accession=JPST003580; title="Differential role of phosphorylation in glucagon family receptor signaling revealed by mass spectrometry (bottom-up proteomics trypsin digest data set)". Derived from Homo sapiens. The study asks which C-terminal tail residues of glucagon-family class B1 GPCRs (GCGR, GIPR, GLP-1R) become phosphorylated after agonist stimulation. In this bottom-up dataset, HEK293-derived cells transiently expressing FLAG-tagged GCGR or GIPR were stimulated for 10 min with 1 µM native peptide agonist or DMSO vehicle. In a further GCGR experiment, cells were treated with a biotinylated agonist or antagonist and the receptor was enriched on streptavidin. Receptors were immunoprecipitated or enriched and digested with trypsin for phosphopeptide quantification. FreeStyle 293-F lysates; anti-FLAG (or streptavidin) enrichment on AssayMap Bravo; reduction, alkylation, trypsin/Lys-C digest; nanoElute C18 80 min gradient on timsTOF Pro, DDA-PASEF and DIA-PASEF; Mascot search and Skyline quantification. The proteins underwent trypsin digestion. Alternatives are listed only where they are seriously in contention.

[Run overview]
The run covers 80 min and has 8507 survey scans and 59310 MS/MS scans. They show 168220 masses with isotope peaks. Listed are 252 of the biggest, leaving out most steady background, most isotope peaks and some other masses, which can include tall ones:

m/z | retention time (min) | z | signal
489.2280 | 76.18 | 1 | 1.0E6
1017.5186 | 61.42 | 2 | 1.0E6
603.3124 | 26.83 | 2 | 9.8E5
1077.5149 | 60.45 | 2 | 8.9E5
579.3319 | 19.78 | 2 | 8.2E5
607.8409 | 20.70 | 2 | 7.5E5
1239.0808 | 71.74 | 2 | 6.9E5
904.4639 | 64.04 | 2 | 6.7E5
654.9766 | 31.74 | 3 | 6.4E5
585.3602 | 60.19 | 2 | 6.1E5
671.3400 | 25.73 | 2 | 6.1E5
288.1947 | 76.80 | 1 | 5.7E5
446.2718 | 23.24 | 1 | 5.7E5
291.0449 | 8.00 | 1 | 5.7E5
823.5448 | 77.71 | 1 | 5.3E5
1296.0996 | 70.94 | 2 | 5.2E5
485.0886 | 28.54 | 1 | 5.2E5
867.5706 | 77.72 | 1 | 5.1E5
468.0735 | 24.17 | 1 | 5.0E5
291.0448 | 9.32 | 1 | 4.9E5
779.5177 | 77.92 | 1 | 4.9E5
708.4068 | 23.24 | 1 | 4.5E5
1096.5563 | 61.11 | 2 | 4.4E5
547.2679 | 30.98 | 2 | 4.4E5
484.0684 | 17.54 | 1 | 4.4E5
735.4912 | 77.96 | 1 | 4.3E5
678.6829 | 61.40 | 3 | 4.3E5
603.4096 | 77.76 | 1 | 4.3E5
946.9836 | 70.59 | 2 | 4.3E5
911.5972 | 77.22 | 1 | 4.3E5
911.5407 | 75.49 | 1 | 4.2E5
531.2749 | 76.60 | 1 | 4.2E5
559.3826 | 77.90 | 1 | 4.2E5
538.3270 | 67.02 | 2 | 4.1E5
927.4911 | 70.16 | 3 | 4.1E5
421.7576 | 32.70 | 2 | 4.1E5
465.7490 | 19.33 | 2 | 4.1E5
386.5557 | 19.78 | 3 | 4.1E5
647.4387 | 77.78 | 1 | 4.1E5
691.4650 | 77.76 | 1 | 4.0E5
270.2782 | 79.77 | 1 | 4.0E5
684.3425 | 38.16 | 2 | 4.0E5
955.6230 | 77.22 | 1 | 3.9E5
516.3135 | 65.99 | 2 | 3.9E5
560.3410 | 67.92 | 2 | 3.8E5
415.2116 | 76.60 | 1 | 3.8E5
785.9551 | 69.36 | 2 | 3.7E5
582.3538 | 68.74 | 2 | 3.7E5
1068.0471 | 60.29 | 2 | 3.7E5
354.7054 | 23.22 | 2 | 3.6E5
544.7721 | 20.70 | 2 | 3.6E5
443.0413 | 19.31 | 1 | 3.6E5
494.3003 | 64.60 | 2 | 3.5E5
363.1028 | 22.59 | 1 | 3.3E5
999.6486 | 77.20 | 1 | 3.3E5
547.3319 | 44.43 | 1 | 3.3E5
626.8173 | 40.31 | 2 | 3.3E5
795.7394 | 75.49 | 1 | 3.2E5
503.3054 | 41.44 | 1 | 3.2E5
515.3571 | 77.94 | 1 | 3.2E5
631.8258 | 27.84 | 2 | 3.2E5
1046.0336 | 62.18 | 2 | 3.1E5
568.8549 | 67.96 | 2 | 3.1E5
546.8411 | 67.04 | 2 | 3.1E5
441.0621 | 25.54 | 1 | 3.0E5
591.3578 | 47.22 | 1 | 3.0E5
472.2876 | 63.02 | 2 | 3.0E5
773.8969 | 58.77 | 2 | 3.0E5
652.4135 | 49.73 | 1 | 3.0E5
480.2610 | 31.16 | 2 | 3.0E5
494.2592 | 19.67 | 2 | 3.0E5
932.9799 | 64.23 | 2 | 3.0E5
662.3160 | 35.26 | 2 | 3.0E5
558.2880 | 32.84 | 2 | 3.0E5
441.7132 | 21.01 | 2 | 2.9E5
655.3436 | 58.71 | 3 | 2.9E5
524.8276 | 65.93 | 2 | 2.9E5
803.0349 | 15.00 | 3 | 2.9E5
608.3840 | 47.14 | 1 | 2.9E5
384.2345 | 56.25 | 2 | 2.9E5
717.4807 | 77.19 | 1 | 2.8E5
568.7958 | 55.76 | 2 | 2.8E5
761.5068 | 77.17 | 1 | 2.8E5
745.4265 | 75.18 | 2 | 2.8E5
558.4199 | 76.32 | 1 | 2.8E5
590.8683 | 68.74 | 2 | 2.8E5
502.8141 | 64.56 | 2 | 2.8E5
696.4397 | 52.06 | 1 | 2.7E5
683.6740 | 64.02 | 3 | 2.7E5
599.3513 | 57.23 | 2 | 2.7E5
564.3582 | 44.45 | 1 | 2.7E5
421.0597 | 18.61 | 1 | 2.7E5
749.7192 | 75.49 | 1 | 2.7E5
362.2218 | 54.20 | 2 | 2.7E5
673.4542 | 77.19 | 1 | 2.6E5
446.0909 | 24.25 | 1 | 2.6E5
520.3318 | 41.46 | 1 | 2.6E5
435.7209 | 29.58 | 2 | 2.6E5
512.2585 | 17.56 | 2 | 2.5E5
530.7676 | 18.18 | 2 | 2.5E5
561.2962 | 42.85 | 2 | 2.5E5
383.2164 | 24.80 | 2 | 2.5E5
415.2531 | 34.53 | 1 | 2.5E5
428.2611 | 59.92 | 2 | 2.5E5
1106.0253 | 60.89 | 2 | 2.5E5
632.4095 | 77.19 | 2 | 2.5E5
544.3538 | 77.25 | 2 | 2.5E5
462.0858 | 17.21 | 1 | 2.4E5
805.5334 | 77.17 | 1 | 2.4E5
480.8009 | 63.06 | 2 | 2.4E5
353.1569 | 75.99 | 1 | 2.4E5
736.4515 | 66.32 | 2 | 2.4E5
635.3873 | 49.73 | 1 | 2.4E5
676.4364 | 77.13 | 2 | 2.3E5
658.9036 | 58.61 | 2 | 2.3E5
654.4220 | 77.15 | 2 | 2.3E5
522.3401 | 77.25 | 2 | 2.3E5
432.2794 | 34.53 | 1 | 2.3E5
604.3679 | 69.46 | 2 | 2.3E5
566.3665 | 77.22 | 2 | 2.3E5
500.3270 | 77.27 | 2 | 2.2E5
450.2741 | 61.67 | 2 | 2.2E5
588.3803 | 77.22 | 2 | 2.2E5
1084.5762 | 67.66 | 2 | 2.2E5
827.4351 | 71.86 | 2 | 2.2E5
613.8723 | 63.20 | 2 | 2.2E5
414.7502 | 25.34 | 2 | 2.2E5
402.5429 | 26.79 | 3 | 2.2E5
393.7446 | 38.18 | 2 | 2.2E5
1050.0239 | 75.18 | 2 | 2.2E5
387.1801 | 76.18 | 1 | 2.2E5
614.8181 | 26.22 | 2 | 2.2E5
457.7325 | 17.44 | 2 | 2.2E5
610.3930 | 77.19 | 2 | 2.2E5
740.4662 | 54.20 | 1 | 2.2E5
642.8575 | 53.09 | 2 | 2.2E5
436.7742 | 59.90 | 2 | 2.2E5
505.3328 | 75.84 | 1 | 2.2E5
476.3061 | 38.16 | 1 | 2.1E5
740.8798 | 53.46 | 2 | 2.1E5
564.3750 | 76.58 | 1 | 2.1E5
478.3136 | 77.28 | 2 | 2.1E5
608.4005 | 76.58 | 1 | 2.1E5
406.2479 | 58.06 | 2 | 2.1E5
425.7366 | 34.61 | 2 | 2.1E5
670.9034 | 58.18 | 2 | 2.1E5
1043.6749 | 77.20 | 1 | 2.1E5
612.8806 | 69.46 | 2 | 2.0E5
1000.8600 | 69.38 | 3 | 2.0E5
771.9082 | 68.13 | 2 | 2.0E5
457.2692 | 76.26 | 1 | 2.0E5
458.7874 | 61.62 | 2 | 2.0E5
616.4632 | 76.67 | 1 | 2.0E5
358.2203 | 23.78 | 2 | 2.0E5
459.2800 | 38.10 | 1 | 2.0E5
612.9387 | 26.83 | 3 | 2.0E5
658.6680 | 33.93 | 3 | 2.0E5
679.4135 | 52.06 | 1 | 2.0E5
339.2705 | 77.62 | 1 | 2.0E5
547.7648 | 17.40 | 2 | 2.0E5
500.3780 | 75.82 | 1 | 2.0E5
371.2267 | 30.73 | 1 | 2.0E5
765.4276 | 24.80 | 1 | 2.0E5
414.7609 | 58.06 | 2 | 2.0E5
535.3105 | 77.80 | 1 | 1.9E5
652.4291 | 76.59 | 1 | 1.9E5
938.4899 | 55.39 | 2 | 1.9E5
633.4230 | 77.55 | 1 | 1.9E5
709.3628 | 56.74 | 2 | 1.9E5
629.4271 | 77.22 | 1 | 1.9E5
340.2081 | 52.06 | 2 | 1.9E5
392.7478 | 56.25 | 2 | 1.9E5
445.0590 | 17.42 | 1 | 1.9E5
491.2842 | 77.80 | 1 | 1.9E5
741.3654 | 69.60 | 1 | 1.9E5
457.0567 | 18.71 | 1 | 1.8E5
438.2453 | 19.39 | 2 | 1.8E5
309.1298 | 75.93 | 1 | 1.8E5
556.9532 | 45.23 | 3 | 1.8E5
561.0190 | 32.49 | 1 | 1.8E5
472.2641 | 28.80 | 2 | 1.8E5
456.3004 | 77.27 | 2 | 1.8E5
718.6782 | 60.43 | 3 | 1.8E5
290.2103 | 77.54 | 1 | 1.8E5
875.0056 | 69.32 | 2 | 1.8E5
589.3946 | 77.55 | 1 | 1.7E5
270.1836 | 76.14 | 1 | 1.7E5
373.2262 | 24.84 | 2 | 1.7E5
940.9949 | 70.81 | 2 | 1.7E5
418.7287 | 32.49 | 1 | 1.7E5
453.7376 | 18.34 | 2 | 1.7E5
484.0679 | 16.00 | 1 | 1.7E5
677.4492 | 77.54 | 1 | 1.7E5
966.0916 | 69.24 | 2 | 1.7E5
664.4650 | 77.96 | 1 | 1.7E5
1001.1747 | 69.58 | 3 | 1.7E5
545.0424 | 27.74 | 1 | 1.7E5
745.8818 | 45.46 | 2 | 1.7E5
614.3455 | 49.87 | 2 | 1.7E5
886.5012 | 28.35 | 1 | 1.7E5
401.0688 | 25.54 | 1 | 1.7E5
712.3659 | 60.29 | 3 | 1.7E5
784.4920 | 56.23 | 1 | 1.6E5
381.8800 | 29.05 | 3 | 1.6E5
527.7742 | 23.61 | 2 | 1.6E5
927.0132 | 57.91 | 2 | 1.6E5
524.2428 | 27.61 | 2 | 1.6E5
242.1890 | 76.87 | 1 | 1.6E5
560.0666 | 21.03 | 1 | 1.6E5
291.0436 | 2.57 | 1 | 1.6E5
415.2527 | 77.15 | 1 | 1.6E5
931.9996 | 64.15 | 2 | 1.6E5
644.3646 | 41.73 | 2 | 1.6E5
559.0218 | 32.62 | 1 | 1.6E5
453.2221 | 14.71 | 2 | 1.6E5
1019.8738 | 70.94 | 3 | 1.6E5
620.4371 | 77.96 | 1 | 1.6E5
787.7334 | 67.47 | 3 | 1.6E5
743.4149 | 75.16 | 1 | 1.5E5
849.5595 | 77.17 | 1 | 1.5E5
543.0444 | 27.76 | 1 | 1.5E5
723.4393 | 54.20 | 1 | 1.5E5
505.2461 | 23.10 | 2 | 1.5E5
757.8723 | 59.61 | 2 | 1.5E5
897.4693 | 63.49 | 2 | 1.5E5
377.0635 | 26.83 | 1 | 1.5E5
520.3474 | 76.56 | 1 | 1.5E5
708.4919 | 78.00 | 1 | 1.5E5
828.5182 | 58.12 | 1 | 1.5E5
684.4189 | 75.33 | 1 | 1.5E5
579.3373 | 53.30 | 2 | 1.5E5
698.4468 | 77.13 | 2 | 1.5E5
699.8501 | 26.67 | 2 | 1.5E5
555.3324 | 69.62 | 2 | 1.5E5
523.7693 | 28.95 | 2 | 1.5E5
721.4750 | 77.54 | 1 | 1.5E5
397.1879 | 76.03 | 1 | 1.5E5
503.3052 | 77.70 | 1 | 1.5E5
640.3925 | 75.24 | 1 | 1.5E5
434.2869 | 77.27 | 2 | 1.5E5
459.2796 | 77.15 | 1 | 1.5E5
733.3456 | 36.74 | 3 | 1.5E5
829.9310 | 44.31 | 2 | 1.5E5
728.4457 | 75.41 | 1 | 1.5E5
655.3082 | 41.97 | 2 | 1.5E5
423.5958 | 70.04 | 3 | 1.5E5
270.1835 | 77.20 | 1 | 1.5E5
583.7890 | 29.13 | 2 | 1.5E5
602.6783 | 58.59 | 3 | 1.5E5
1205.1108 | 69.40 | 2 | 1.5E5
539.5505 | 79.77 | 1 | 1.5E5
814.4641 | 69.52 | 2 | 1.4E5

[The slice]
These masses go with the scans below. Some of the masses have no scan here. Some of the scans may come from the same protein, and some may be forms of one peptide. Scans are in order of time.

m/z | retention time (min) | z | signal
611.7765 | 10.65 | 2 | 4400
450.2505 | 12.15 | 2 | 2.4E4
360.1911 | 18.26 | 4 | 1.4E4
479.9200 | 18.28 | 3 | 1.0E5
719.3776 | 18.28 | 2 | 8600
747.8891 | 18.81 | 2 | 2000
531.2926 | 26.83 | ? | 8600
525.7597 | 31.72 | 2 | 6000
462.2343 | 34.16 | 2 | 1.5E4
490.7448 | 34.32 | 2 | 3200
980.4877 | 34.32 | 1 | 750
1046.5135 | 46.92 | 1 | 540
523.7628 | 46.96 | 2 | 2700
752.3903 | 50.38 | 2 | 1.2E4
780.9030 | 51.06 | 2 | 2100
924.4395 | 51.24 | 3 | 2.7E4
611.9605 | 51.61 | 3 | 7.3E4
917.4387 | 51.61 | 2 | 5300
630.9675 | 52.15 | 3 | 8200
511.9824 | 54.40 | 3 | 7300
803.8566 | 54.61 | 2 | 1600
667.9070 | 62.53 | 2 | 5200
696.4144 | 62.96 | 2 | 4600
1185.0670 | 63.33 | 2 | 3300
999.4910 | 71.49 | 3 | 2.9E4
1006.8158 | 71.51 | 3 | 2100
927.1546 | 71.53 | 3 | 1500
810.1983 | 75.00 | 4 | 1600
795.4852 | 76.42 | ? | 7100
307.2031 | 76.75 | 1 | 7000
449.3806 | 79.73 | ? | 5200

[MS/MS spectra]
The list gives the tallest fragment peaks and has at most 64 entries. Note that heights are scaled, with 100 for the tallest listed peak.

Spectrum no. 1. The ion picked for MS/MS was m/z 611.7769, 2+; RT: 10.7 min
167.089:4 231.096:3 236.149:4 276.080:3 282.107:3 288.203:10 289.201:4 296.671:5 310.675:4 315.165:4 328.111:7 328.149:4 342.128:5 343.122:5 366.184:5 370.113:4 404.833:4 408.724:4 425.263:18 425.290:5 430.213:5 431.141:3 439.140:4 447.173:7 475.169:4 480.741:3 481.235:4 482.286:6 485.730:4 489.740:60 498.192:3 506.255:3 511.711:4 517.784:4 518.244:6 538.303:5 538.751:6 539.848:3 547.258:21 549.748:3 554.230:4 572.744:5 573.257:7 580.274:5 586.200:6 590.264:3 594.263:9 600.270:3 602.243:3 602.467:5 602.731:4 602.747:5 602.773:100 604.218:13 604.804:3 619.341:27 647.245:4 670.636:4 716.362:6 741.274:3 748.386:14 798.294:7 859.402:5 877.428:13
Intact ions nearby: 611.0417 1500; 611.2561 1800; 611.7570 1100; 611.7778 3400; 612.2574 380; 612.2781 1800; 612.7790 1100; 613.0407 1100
Sequence: EDTEEH(cam)HLR
How sure: 0.65
Runners-up: EDTEEHH(cam)LR (prob. 0.10); another sequence or form (prob. 0.25)
Ion assignments for the first candidate: 231.10 is internal-TE, 288.20 is y2, 328.11 is b3-18, 366.18 is y5-17^2, 425.26 is y3, 430.21 is y6-18^2, 447.17 is a4, 475.17 is b4, 480.74 is y7-18^2, 481.24 is y7-17^2, 489.74 is y7^2, 538.75 is y8-17^2, 547.26 is y8^2, 586.20 is b5-18, 602.77 is prec-18^2, 604.22 is b5, 619.34 is y4, 748.39 is y5, 798.29 is b6, 859.40 is y6-18, 877.43 is y6

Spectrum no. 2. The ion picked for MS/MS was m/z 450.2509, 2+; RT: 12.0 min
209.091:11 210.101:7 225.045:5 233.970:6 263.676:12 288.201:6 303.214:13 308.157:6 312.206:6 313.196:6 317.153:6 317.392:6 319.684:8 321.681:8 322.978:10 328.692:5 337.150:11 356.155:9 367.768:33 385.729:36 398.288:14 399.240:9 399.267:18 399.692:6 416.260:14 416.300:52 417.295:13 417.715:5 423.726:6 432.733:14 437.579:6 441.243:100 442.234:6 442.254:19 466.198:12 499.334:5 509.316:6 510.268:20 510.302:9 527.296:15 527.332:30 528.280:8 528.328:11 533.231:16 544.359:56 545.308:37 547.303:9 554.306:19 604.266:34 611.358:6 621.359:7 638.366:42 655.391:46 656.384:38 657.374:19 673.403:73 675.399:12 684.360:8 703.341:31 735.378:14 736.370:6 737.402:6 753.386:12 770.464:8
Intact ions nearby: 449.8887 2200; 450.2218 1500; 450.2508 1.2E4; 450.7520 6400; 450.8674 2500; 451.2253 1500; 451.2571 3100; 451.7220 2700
Sequence: EPEQLRK
How sure: 0.99
Runners-up: n/a
Ion assignments: 209.09 is b2-18, 303.21 is y2, 328.69 is y5-17^2, 385.73 is y6^2, 398.29 is y3-18, 399.27 is y3-17, 416.30 is y3, 441.24 is prec-18^2, 466.20 is b4-18, 527.30 is internal-EQLR, 527.33 is y4-17, 544.36 is y4, 655.39 is y5-18, 656.38 is y5-17, 673.40 is y5, 735.38 is b6-18, 736.37 is b6-17, 753.39 is b6, 770.46 is y6

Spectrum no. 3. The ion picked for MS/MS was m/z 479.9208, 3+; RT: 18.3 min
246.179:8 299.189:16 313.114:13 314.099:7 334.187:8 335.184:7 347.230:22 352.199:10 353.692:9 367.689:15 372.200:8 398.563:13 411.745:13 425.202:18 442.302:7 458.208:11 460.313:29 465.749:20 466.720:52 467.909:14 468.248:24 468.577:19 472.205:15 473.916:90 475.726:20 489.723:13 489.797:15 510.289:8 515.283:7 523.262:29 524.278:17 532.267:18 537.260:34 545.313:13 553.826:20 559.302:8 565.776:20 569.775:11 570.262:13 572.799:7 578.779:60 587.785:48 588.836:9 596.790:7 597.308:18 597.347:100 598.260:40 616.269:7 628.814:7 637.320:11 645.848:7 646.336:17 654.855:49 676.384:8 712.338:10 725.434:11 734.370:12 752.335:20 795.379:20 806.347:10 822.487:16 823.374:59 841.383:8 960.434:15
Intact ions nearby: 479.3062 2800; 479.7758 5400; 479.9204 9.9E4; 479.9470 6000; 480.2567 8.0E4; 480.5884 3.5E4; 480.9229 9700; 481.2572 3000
Sequence: EDSQRPGAHLTVK
How sure: 0.99
Runners-up: n/a
Ion assignments: 246.18 is y2, 299.19 is y5^2, 314.10 is b3-18, 334.19 is internal-HLT-18, 347.23 is y3, 352.20 is internal-HLT, 372.20 is internal-SQR, 398.56 is y11^3, 411.75 is y8^2, 442.30 is y4-18, 460.31 is y4, 473.92 is prec-18^3, 489.72 is b9^2, 489.80 is y9^2, 537.26 is b10-18^2, 545.31 is y10-17^2, 553.83 is y10^2, 587.79 is b11-18^2, 596.79 is b11^2, 597.35 is y11^2, 598.26 is b5-18, 616.27 is b5, 637.32 is b12-18^2, 645.85 is y12-18^2, 654.86 is y12^2, 725.43 is y7, 752.34 is b7-18, 822.49 is y8, 823.37 is b8-18, 841.38 is b8, 960.43 is b9-18

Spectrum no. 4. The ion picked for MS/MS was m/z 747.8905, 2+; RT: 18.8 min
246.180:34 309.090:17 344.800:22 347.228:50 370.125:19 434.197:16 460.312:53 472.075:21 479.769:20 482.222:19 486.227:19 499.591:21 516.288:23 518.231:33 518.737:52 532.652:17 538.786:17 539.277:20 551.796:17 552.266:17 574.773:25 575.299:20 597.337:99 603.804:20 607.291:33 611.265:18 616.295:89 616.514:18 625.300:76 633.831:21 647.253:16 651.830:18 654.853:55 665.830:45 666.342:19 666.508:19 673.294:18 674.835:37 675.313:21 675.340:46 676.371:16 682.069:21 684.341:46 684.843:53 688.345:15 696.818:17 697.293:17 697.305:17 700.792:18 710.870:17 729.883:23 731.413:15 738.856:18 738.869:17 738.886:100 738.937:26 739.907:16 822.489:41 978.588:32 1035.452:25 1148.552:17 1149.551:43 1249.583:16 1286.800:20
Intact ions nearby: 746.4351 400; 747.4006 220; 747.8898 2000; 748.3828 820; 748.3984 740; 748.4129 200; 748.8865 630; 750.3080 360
Compared with scan 3, the neutral mass is about 57.03 Da heavier. The peaks in common include that scan's y2, y3, y4, y8, y11^2 and y12^2. Shifted by that mass, divided by the ion's charge: scan 3's b5 to 673.29, b9^2 to 518.23, b11^2 to 625.30.
Sequence: (cam)-EDSQRPGAHLTVK
How sure: 0.75
Runners-up: E(cam)DSQRPGAHLTVK (prob. 0.15)
Ion assignments for the first candidate: 246.18 is y2, 347.23 is y3, 460.31 is y4, 518.23 is b9^2, 574.77 is b10^2, 597.34 is y11^2, 616.30 is b11-18^2, 625.30 is b11^2, 654.85 is y12^2, 665.83 is b12-18^2, 673.29 is b5, 674.84 is b12^2, 675.34 is b12^2 iso1, 738.89 is prec-18^2, 822.49 is y8, 978.59 is y9, 1035.45 is b9, 1148.55 is b10, 1249.58 is b11

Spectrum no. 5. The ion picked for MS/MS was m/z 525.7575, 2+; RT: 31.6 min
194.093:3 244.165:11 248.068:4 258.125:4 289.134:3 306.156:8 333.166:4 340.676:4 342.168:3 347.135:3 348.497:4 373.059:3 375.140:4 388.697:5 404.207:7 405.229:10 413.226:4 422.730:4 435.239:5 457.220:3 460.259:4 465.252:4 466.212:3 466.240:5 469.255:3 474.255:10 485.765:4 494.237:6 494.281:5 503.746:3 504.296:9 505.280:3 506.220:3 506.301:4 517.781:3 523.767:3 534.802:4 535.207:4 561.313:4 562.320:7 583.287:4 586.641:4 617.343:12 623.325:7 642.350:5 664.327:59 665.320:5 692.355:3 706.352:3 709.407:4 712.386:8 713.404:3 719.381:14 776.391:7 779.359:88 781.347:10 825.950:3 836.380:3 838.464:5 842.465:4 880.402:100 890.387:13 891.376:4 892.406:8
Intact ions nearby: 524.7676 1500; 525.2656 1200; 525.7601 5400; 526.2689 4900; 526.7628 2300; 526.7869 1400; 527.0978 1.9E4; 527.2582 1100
Sequence: (cam)-LTDC(cam)VVMR
How sure: 0.75
Runners-up: another sequence or form (prob. 0.25)
Ion assignments: 244.17 is a2, 289.13 is y2-17, 306.16 is y2, 405.23 is y3, 504.30 is y4, 664.33 is y5, 779.36 is y6, 880.40 is y7

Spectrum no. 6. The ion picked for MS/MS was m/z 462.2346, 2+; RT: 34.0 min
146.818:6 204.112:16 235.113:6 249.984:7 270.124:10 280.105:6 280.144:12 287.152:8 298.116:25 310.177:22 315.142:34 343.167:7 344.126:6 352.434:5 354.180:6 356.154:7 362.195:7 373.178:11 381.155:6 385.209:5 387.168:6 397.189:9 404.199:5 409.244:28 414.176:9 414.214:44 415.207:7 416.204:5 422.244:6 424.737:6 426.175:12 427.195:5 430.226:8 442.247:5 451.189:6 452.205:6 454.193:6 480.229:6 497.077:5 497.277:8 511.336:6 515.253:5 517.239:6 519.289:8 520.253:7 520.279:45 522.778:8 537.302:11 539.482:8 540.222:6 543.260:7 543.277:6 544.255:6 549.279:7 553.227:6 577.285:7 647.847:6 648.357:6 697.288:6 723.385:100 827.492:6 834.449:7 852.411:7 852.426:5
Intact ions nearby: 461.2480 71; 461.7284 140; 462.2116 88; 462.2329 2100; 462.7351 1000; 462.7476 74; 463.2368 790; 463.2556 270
Sequence: AEWQVYK
How sure: 0.99
Runners-up: n/a
Ion assignments: 310.18 is y2, 362.20 is y5^2, 387.17 is b3, 409.24 is y3, 414.21 is internal-WQV, 520.28 is y4-17, 537.30 is y4, 543.26 is internal-EWQV, 723.39 is y5, 852.43 is y6

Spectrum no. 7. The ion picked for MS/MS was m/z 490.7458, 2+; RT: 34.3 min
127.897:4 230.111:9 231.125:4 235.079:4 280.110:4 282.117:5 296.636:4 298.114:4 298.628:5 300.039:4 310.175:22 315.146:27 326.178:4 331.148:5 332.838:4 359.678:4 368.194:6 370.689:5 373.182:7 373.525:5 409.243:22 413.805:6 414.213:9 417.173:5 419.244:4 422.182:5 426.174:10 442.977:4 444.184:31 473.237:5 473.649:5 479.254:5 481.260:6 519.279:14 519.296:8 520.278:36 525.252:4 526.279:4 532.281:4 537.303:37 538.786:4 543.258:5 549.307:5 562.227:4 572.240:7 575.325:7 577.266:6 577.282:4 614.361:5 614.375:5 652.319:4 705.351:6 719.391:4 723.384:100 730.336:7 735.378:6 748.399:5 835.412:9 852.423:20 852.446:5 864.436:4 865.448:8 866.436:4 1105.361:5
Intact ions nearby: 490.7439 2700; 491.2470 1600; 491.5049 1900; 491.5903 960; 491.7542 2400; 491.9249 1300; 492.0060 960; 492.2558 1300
Relative to scan 6, this peptide measures about 57.02 Da heavier. Recurring here: that scan's y2, y3, y4, y5 and y6. Shifted by that mass: that scan's b3 to 444.18.
Sequence: (cam)-AEWQVYK
How sure: 0.90
Runners-up: n/a
Ion assignments: 230.11 is a2, 310.18 is y2, 315.15 is internal-WQ, 409.24 is y3, 414.21 is internal-WQV, 426.17 is b3-18, 444.18 is b3, 520.28 is y4-17, 537.30 is y4, 543.26 is internal-EWQV, 572.24 is b4, 723.38 is y5, 852.42 is y6

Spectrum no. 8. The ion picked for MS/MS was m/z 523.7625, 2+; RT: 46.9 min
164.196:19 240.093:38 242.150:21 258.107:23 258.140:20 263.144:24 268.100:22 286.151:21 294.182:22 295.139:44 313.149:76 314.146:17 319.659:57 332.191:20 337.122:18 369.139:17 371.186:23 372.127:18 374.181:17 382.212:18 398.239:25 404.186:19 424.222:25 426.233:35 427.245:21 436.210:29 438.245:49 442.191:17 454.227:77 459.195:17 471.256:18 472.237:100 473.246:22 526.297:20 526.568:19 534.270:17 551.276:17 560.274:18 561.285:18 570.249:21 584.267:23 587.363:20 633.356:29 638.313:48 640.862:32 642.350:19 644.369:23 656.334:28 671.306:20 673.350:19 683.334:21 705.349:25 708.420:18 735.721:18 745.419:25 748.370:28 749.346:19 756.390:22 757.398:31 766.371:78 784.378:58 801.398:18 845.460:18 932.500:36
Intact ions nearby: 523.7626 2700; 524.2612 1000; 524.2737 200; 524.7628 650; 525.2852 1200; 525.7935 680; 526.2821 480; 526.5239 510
Sequence: EQLTPSQIM
How sure: 0.95
Runners-up: n/a
Ion assignments: 240.09 is b2-18, 258.11 is b2, 263.14 is y2, 295.14 is internal-PSQ-18, 313.15 is internal-PSQ, 371.19 is b3, 374.18 is y3-17, 426.23 is internal-PSQI, 454.23 is b4-18, 472.24 is b4, 551.28 is b5-18, 638.31 is b6-18, 656.33 is b6, 766.37 is b7-18, 784.38 is b7

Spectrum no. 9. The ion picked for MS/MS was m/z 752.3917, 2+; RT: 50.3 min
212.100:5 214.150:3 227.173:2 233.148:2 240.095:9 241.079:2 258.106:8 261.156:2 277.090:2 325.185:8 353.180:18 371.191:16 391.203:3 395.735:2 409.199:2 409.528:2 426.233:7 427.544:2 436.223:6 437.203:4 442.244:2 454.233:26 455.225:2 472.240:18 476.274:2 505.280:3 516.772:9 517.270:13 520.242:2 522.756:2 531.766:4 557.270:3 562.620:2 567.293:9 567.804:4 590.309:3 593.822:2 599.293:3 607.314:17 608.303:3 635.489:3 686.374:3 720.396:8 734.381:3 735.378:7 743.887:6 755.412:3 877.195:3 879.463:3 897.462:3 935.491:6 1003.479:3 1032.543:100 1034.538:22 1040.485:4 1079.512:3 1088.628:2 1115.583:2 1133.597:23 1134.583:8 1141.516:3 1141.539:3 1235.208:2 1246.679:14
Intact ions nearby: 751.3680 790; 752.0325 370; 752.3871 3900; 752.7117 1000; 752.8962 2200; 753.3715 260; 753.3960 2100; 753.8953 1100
Against scan 8, the neutral mass is about 457.26 Da heavier. Recurring here: that scan's b2, b3 and b4. Moved by the same mass: that scan's y2 to 720.40 (y6 here).
Sequence: EQLTPSQIMSLEK
How sure: 0.99
Runners-up: n/a
Ion assignments: 240.10 is b2-18, 241.08 is b2-17, 258.11 is b2, 353.18 is b3-18, 371.19 is b3, 426.23 is internal-PSQI, 454.23 is b4-18, 472.24 is b4, 476.27 is y4, 516.77 is y9^2, 567.29 is y10^2, 607.31 is y5, 720.40 is y6, 743.89 is prec-17^2, 879.46 is b8-18, 897.46 is b8, 935.49 is y8, 1032.54 is y9, 1115.58 is y10-18, 1133.60 is y10, 1246.68 is y11

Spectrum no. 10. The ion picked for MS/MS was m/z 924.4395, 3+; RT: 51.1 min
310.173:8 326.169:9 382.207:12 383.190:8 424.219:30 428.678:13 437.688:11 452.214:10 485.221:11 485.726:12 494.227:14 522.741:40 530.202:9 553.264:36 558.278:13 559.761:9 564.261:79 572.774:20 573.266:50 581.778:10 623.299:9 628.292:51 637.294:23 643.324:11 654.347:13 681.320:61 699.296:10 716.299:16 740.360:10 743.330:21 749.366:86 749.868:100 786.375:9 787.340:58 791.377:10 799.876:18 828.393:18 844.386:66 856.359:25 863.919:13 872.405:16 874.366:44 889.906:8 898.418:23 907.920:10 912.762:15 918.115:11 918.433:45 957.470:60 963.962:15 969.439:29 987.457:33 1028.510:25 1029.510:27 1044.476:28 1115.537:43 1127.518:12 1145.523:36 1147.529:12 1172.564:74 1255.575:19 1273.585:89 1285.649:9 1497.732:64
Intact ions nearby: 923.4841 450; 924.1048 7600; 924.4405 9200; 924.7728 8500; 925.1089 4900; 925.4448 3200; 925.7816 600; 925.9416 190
Sequence: DM(ox)KPENLLC(cam)MGPELVKIADFGLAR with a calcium ion in place of two protons (+37.947 Da) (unlocalised)
How sure: 0.40
Runners-up: another sequence or form (prob. 0.60)
Ion assignments: 424.22 is b4-64, 716.30 is y6, 787.34 is y7, 844.39 is b7, 872.41 is b15^2, 907.92 is y16^2, 918.43 is prec-18^3, 957.47 is b8, 1028.51 is y9, 1029.51 is y9 iso1

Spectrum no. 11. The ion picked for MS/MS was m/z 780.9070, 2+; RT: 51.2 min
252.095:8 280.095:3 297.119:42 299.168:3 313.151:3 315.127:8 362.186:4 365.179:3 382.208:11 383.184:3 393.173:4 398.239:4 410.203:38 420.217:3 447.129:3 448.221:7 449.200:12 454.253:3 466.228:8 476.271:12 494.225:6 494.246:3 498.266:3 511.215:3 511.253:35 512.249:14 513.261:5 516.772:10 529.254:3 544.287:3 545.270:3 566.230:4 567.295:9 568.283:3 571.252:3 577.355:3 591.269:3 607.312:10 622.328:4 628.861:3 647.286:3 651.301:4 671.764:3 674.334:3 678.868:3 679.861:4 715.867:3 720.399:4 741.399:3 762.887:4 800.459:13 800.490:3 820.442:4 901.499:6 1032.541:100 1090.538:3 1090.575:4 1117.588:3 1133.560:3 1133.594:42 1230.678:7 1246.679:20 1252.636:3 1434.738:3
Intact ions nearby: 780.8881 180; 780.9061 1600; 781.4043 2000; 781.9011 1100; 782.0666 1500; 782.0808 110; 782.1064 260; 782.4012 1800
Sequence: E(cam)QLTPSQIMSLEK
How sure: 0.30
Runners-up: (cam)-EQLTPSQIMSLEK (prob. 0.25); another sequence or form (prob. 0.45)
Ion assignments for the first candidate: 297.12 is b2-18, 313.15 is internal-PSQ, 315.13 is b2, 410.20 is b3-18, 476.27 is y4, 511.25 is b4-18, 516.77 is y9^2, 529.25 is b4, 567.30 is y10^2, 607.31 is y5, 678.87 is y12-18^2, 720.40 is y6, 1032.54 is y9, 1133.59 is y10, 1246.68 is y11

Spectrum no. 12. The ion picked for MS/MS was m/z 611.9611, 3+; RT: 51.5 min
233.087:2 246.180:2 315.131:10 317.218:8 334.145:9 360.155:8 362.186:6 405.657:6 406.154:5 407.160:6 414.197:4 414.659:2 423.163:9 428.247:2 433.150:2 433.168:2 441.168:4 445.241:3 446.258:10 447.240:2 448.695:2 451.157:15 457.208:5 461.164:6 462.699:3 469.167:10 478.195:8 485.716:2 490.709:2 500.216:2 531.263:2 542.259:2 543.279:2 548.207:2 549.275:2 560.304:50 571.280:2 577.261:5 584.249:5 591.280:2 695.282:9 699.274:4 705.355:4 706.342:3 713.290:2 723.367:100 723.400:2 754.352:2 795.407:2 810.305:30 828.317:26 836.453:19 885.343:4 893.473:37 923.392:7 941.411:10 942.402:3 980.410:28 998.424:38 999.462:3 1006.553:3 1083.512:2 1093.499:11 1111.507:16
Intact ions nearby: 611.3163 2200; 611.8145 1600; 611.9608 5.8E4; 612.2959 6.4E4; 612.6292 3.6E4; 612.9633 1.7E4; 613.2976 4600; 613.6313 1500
Sequence: EDSHPFDLGLYNEAVK
How sure: 0.99
Runners-up: n/a
Ion assignments: 246.18 is y2, 315.13 is internal-NEA, 317.22 is y3, 360.16 is internal-PFD, 362.19 is y6^2, 405.66 is b7-18^2, 414.20 is internal-NEAV, 414.66 is b7^2, 428.25 is y4-18, 446.26 is y4, 447.24 is y8^2, 451.16 is b4-18, 469.17 is b4, 478.20 is internal-YNEA, 490.71 is b9-18^2, 543.28 is y5-17, 548.21 is b5-18, 560.30 is y5, 695.28 is b6-18, 705.36 is y6-18, 706.34 is y6-17, 713.29 is b6, 723.37 is y6, 795.41 is y14^2, 810.31 is b7-18, 828.32 is b7, 836.45 is y7, 893.47 is y8, 923.39 is b8-18, 941.41 is b8, 980.41 is b9-18, 998.42 is b9, 1006.55 is y9, 1083.51 is a10, 1093.50 is b10-18, 1111.51 is b10

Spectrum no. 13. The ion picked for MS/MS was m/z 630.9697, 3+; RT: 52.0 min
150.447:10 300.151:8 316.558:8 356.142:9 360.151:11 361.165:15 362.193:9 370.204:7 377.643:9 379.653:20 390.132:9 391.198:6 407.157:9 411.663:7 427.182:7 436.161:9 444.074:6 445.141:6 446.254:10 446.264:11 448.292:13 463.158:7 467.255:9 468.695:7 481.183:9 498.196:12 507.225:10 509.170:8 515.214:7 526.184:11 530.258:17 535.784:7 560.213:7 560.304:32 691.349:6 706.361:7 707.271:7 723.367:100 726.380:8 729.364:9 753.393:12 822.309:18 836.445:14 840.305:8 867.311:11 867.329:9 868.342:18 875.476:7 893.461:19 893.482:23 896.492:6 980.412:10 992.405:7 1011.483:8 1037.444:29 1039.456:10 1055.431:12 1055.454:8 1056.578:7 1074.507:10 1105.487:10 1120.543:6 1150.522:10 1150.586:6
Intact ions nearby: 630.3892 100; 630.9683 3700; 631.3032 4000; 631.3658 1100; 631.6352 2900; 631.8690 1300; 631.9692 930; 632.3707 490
Sequence: (cam)-EDSHPFDLGLYNEAVK
How sure: 0.20
Runners-up: EDSH(cam)PFDLGLYNEAVK (prob. 0.10); another sequence or form (prob. 0.70)
Ion assignments for the first candidate: 362.19 is y6^2, 391.20 is internal-LYN, 407.16 is internal-YNE, 446.26 is y4, 498.20 is a4, 526.18 is b4, 560.30 is y5, 723.37 is y6, 836.45 is y7, 867.33 is b7-18, 875.48 is y8-18, 893.48 is y8, 980.41 is b8-18, 1037.44 is b9-18, 1055.45 is b9, 1150.52 is b10-18

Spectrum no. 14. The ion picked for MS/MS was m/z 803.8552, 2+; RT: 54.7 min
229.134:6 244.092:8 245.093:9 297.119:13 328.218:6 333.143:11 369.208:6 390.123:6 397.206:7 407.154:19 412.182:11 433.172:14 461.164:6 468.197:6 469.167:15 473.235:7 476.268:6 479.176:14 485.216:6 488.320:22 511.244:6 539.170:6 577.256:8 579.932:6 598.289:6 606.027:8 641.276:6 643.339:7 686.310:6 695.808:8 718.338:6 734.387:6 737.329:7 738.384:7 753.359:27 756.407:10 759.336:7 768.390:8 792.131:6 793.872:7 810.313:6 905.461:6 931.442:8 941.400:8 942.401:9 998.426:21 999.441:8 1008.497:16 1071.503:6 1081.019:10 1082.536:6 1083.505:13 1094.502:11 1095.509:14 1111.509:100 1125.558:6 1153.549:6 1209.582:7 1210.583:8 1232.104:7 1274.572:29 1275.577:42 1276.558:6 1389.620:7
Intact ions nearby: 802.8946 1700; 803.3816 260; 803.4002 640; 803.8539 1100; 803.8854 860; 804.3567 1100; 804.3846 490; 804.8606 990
Compared with scan 12, the neutral mass is about 227.17 Da lighter. Shared peaks include scan 12's b4, b8, b9 and b10. Moved by the same mass: that scan's y5 to 333.14 (y3 here).
Sequence: EDSHPFDLGLYNEA
How sure: 0.99
Runners-up: n/a
Ion assignments: 333.14 is y3, 407.15 is internal-YNE, 469.17 is b4, 479.18 is y4-17, 686.31 is b12-17^2, 759.34 is b13^2, 810.31 is b7-18, 941.40 is b8, 942.40 is b8 iso1, 998.43 is b9, 1111.51 is b10, 1274.57 is b11, 1275.58 is b11 iso1

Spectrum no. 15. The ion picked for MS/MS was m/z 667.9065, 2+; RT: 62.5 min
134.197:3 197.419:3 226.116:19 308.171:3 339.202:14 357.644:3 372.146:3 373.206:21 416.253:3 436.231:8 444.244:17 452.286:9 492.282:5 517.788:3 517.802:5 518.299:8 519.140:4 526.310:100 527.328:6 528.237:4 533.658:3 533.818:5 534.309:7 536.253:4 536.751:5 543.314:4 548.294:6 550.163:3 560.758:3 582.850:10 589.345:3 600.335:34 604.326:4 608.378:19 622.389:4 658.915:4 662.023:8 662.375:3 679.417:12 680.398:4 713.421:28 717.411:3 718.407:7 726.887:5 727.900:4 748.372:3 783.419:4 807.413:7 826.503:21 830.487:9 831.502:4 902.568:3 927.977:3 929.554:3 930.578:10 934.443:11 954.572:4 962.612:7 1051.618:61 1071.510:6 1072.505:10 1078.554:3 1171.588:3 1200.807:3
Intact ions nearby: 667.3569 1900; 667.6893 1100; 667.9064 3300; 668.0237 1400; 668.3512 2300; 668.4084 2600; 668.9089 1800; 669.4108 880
Sequence: GLLPQLLGVAPEK
How sure: 0.65
Runners-up: GLIPQLIGVAPEK (prob. 0.35)
Ion assignments for the first candidate: 339.20 is internal-LPQ, 373.21 is y3, 444.24 is y4, 452.29 is internal-LLPQ, 492.28 is b5-17, 517.80 is y10-17^2, 526.31 is y10^2, 543.31 is y5, 582.85 is y11^2, 600.34 is y6, 608.38 is internal-PQLLGV, 622.39 is b6, 713.42 is y7, 826.50 is y8, 954.57 is y9, 962.61 is b10, 1051.62 is y10
Probably mixed in: HGLQPALLVHWAEC(cam)LQK (3+), giving 308.17 is b3, 436.23 is b4, 830.49 is b8, 929.55 is b9, 934.44 is y7, 1071.51 is y8

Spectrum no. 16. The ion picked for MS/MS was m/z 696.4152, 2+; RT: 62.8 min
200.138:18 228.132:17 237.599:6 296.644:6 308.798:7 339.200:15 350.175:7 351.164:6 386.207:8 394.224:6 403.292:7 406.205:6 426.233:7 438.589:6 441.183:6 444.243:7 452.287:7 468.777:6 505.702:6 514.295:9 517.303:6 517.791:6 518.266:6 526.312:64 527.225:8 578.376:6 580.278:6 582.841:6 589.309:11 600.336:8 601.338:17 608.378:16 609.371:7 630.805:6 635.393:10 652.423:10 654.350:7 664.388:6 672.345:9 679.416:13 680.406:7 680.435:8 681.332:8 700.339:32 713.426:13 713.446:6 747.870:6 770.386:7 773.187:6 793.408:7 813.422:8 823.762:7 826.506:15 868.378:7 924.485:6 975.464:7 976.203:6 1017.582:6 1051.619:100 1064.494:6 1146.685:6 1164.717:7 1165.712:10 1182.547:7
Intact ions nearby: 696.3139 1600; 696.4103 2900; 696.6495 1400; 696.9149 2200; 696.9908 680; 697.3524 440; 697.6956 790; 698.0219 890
Sequence: (cam)-GLLPQLLGVAPEK
How sure: 0.75
Runners-up: another sequence or form (prob. 0.25)
Ion assignments: 200.14 is a2, 228.13 is b2, 426.23 is y4-18, 444.24 is y4, 452.29 is internal-LLPQ, 468.78 is y9-18^2, 517.30 is y10-18^2, 517.79 is y10-17^2, 526.31 is y10^2, 582.84 is y11^2, 600.34 is y6, 608.38 is internal-PQLLGV, 679.42 is b6, 713.43 is y7, 826.51 is y8, 1051.62 is y10, 1146.69 is y11-18, 1164.72 is y11

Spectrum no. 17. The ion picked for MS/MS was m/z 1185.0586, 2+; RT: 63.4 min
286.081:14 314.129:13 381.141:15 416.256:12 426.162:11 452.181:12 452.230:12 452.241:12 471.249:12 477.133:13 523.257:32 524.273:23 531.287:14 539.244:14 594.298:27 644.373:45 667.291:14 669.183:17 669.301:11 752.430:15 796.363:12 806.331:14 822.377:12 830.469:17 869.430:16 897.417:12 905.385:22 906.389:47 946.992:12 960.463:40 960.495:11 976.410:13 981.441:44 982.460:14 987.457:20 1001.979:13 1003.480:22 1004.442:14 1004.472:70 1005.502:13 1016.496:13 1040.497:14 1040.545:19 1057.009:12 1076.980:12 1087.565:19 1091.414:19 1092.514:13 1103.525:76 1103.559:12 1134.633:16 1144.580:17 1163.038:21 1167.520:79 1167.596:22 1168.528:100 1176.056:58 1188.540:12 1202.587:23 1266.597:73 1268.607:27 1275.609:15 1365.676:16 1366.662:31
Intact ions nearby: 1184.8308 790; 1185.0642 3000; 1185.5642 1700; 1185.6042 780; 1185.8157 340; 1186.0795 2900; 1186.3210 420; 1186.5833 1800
Sequence: SFESPEEVVVVWDNGTAANYR
How sure: 0.99
Runners-up: n/a
Ion assignments: 452.23 is y3, 523.26 is y4, 594.30 is y5, 806.33 is b7, 905.39 is b8, 981.44 is y9, 1003.48 is y18^2, 1004.47 is b9, 1103.53 is b10, 1167.52 is y10, 1168.53 is y10 iso1, 1176.06 is prec-18^2, 1202.59 is b11, 1266.60 is y11, 1365.68 is y12

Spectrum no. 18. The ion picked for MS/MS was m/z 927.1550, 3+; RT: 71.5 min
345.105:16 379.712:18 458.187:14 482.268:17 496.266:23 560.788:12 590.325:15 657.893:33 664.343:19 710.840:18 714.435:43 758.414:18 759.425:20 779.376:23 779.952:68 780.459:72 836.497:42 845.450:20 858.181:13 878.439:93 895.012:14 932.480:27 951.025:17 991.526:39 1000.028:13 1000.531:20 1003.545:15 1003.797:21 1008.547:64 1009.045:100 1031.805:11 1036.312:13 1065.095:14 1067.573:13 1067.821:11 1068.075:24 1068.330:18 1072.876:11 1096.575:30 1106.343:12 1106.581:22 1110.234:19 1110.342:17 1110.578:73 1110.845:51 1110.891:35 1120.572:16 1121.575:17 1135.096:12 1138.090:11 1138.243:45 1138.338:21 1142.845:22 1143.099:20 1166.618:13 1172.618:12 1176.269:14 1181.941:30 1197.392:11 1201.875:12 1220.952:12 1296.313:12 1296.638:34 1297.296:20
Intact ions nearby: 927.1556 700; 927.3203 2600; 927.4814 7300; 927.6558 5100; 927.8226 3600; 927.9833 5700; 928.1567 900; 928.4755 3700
Sequence: no confident match

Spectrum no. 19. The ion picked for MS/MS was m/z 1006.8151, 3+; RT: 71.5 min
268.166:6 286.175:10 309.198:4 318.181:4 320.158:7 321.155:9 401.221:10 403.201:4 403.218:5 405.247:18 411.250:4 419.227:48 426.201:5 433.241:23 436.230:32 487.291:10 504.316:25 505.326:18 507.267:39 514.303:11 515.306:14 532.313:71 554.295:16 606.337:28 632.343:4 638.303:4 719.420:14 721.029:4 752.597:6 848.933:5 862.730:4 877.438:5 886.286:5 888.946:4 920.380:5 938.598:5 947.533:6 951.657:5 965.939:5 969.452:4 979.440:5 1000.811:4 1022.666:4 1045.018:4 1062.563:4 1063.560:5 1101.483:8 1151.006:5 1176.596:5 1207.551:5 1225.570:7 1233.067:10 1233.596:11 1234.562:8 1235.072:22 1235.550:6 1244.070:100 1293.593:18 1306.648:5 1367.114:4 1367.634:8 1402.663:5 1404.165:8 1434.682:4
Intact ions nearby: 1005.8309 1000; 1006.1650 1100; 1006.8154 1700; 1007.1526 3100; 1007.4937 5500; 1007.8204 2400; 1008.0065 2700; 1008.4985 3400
Sequence: ITAFVPNDGC(cam)LNFIEENDEVLVAGFGR with a sodium ion in place of a proton (+21.982 Da); the site is not settled
How sure: 0.40
Runners-up: another sequence or form (prob. 0.60)
Ion assignments: 268.17 is b3-18, 286.18 is b3, 318.18 is internal-AFV, 320.16 is internal-TAF, 405.25 is a4, 419.23 is internal-TAFV, 433.24 is b4, 436.23 is y4, 504.32 is a5, 507.27 is y5, 514.30 is b5-18, 532.31 is b5, 606.34 is y6, 719.42 is y7, 947.53 is y9, 1000.81 is prec-18^3, 1062.56 is y10, 1063.56 is y10 iso1, 1176.60 is y11, 1235.07 is y22-18^2, 1235.55 is y22-17^2, 1244.07 is y22^2, 1293.59 is y23^2, 1367.11 is y24^2, 1402.66 is y25^2, 1434.68 is y13

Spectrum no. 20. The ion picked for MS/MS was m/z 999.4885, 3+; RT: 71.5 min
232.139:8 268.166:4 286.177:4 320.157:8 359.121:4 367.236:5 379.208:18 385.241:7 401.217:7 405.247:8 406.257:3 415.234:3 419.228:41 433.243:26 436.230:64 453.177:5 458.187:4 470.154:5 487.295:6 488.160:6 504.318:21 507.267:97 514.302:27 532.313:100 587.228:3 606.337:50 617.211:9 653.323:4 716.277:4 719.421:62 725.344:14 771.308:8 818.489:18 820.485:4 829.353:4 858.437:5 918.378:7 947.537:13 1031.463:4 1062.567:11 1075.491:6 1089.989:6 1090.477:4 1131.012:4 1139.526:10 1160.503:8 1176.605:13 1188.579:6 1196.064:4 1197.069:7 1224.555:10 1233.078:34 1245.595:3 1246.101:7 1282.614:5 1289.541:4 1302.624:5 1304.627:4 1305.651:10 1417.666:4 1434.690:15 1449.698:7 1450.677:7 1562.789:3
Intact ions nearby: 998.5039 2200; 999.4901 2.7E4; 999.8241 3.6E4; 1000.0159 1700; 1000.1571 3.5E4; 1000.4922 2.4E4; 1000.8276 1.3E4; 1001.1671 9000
Sequence: ITAFVPNDGC(cam)LNFIEENDEVLVAGFGR
How sure: 0.99
Runners-up: n/a
Ion assignments: 232.14 is y2, 268.17 is b3-18, 286.18 is b3, 359.12 is internal-END, 379.21 is y3, 405.25 is a4, 415.23 is b4-18, 419.23 is internal-TAFV, 433.24 is b4, 436.23 is y4, 458.19 is internal-NDEV, 488.16 is internal-EEND, 504.32 is a5, 507.27 is y5, 514.30 is b5-18, 532.31 is b5, 606.34 is y6, 653.32 is y12^2, 719.42 is y7, 818.49 is y8, 858.44 is b8, 947.54 is y9, 1062.57 is y10, 1075.49 is b10, 1176.61 is y11, 1188.58 is b11, 1224.56 is y22-17^2, 1233.08 is y22^2, 1282.61 is y23^2, 1302.62 is b12, 1305.65 is y12, 1417.67 is y13-17, 1434.69 is y13, 1449.70 is b13, 1562.79 is b14

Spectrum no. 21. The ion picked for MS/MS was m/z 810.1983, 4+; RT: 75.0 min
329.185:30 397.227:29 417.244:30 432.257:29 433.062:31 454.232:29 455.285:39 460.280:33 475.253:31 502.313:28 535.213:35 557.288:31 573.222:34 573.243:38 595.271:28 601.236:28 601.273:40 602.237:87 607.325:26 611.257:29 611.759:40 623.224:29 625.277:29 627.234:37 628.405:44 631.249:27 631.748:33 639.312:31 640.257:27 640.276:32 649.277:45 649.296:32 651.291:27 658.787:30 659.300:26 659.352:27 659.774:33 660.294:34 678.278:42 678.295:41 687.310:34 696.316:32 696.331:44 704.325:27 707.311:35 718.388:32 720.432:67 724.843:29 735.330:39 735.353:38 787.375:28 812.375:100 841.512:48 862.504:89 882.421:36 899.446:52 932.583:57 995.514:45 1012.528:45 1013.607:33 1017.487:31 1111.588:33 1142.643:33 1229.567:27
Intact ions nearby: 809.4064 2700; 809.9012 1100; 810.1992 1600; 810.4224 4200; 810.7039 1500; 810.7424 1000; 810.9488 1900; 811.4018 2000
Sequence: unknown

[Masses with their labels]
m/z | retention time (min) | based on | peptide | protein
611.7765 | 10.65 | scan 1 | EDTEEH(cam)HLR (uncertain) | HNRNPA1 (or a close relative), if the peptide is right
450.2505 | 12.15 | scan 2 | EPEQLRK | HNRNPA1 (or a close relative)
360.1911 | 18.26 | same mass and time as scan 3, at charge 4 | EDSQRPGAHLTVK | HNRNPA1 (or a close relative)
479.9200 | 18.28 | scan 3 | EDSQRPGAHLTVK | HNRNPA1 (or a close relative)
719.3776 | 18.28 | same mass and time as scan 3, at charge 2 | EDSQRPGAHLTVK | HNRNPA1 (or a close relative)
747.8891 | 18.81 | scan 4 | (cam)-EDSQRPGAHLTVK (site uncertain) | HNRNPA1 (or a close relative)
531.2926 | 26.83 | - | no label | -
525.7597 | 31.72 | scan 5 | (cam)-LTDC(cam)VVMR (uncertain) | HNRNPA1 (or a close relative), if the peptide is right
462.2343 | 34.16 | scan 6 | AEWQVYK | TFAM
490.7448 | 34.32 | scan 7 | (cam)-AEWQVYK | TFAM
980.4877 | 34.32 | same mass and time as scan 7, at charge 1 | (cam)-AEWQVYK | TFAM
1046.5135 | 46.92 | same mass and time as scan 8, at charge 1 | EQLTPSQIM | TFAM
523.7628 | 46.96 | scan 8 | EQLTPSQIM | TFAM
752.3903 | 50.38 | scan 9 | EQLTPSQIMSLEK | TFAM
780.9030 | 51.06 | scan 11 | E(cam)QLTPSQIMSLEK (only a guess) | TFAM, if the peptide is right
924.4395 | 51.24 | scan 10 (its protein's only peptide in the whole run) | DM(ox)KPENLLC(cam)MGPELVKIADFGLAR with a calcium ion in place of two protons (+37.947 Da) (unlocalised) (only a guess) | MAK, if the peptide is right (rests on one peptide)
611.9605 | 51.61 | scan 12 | EDSHPFDLGLYNEAVK | RPA3
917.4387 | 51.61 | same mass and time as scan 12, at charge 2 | EDSHPFDLGLYNEAVK | RPA3
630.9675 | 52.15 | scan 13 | (cam)-EDSHPFDLGLYNEAVK (only a guess) | RPA3, if the peptide is right
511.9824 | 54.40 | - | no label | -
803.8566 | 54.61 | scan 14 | EDSHPFDLGLYNEA | RPA3
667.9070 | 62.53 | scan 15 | GLLPQLLGVAPEK (I or L uncertain) | SLC25A13 (or a close relative)
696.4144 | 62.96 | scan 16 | (cam)-GLLPQLLGVAPEK (uncertain) | SLC25A13 (or a close relative), if the peptide is right
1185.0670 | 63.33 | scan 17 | SFESPEEVVVVWDNGTAANYR | MIB1
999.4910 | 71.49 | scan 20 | ITAFVPNDGC(cam)LNFIEENDEVLVAGFGR | RPS23
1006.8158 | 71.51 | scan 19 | ITAFVPNDGC(cam)LNFIEENDEVLVAGFGR and a sodium ion in place of a proton (+21.982 Da), position not fixed by the fragments (only a guess) | RPS23, if the peptide is right
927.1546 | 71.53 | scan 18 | no label | -
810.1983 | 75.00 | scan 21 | no label | -
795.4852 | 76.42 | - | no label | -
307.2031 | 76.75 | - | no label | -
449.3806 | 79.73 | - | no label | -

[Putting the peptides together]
- Scans 2, 3 and 4: 2 peptides of Heterogeneous nuclear ribonucleoprotein A1 (HNRNPA1, P09651). These scans cover residues 9-15 and 93-105 of its 372 residues. Each could also come from a close relative. Scans 1 and 5 may belong here too.
- Scans 6, 7, 8 and 9: 3 peptides of Transcription factor A, mitochondrial (TFAM, Q00059). These scans cover residues 105-111 and 119-131 of its 246 residues. Scan 11 may belong here too.
- Scans 12 and 14: 2 peptides of Replication protein A 14 kDa subunit (RPA3, P35244). These scans cover residues 89-104 of its 121 residues. Scan 13 may belong here too.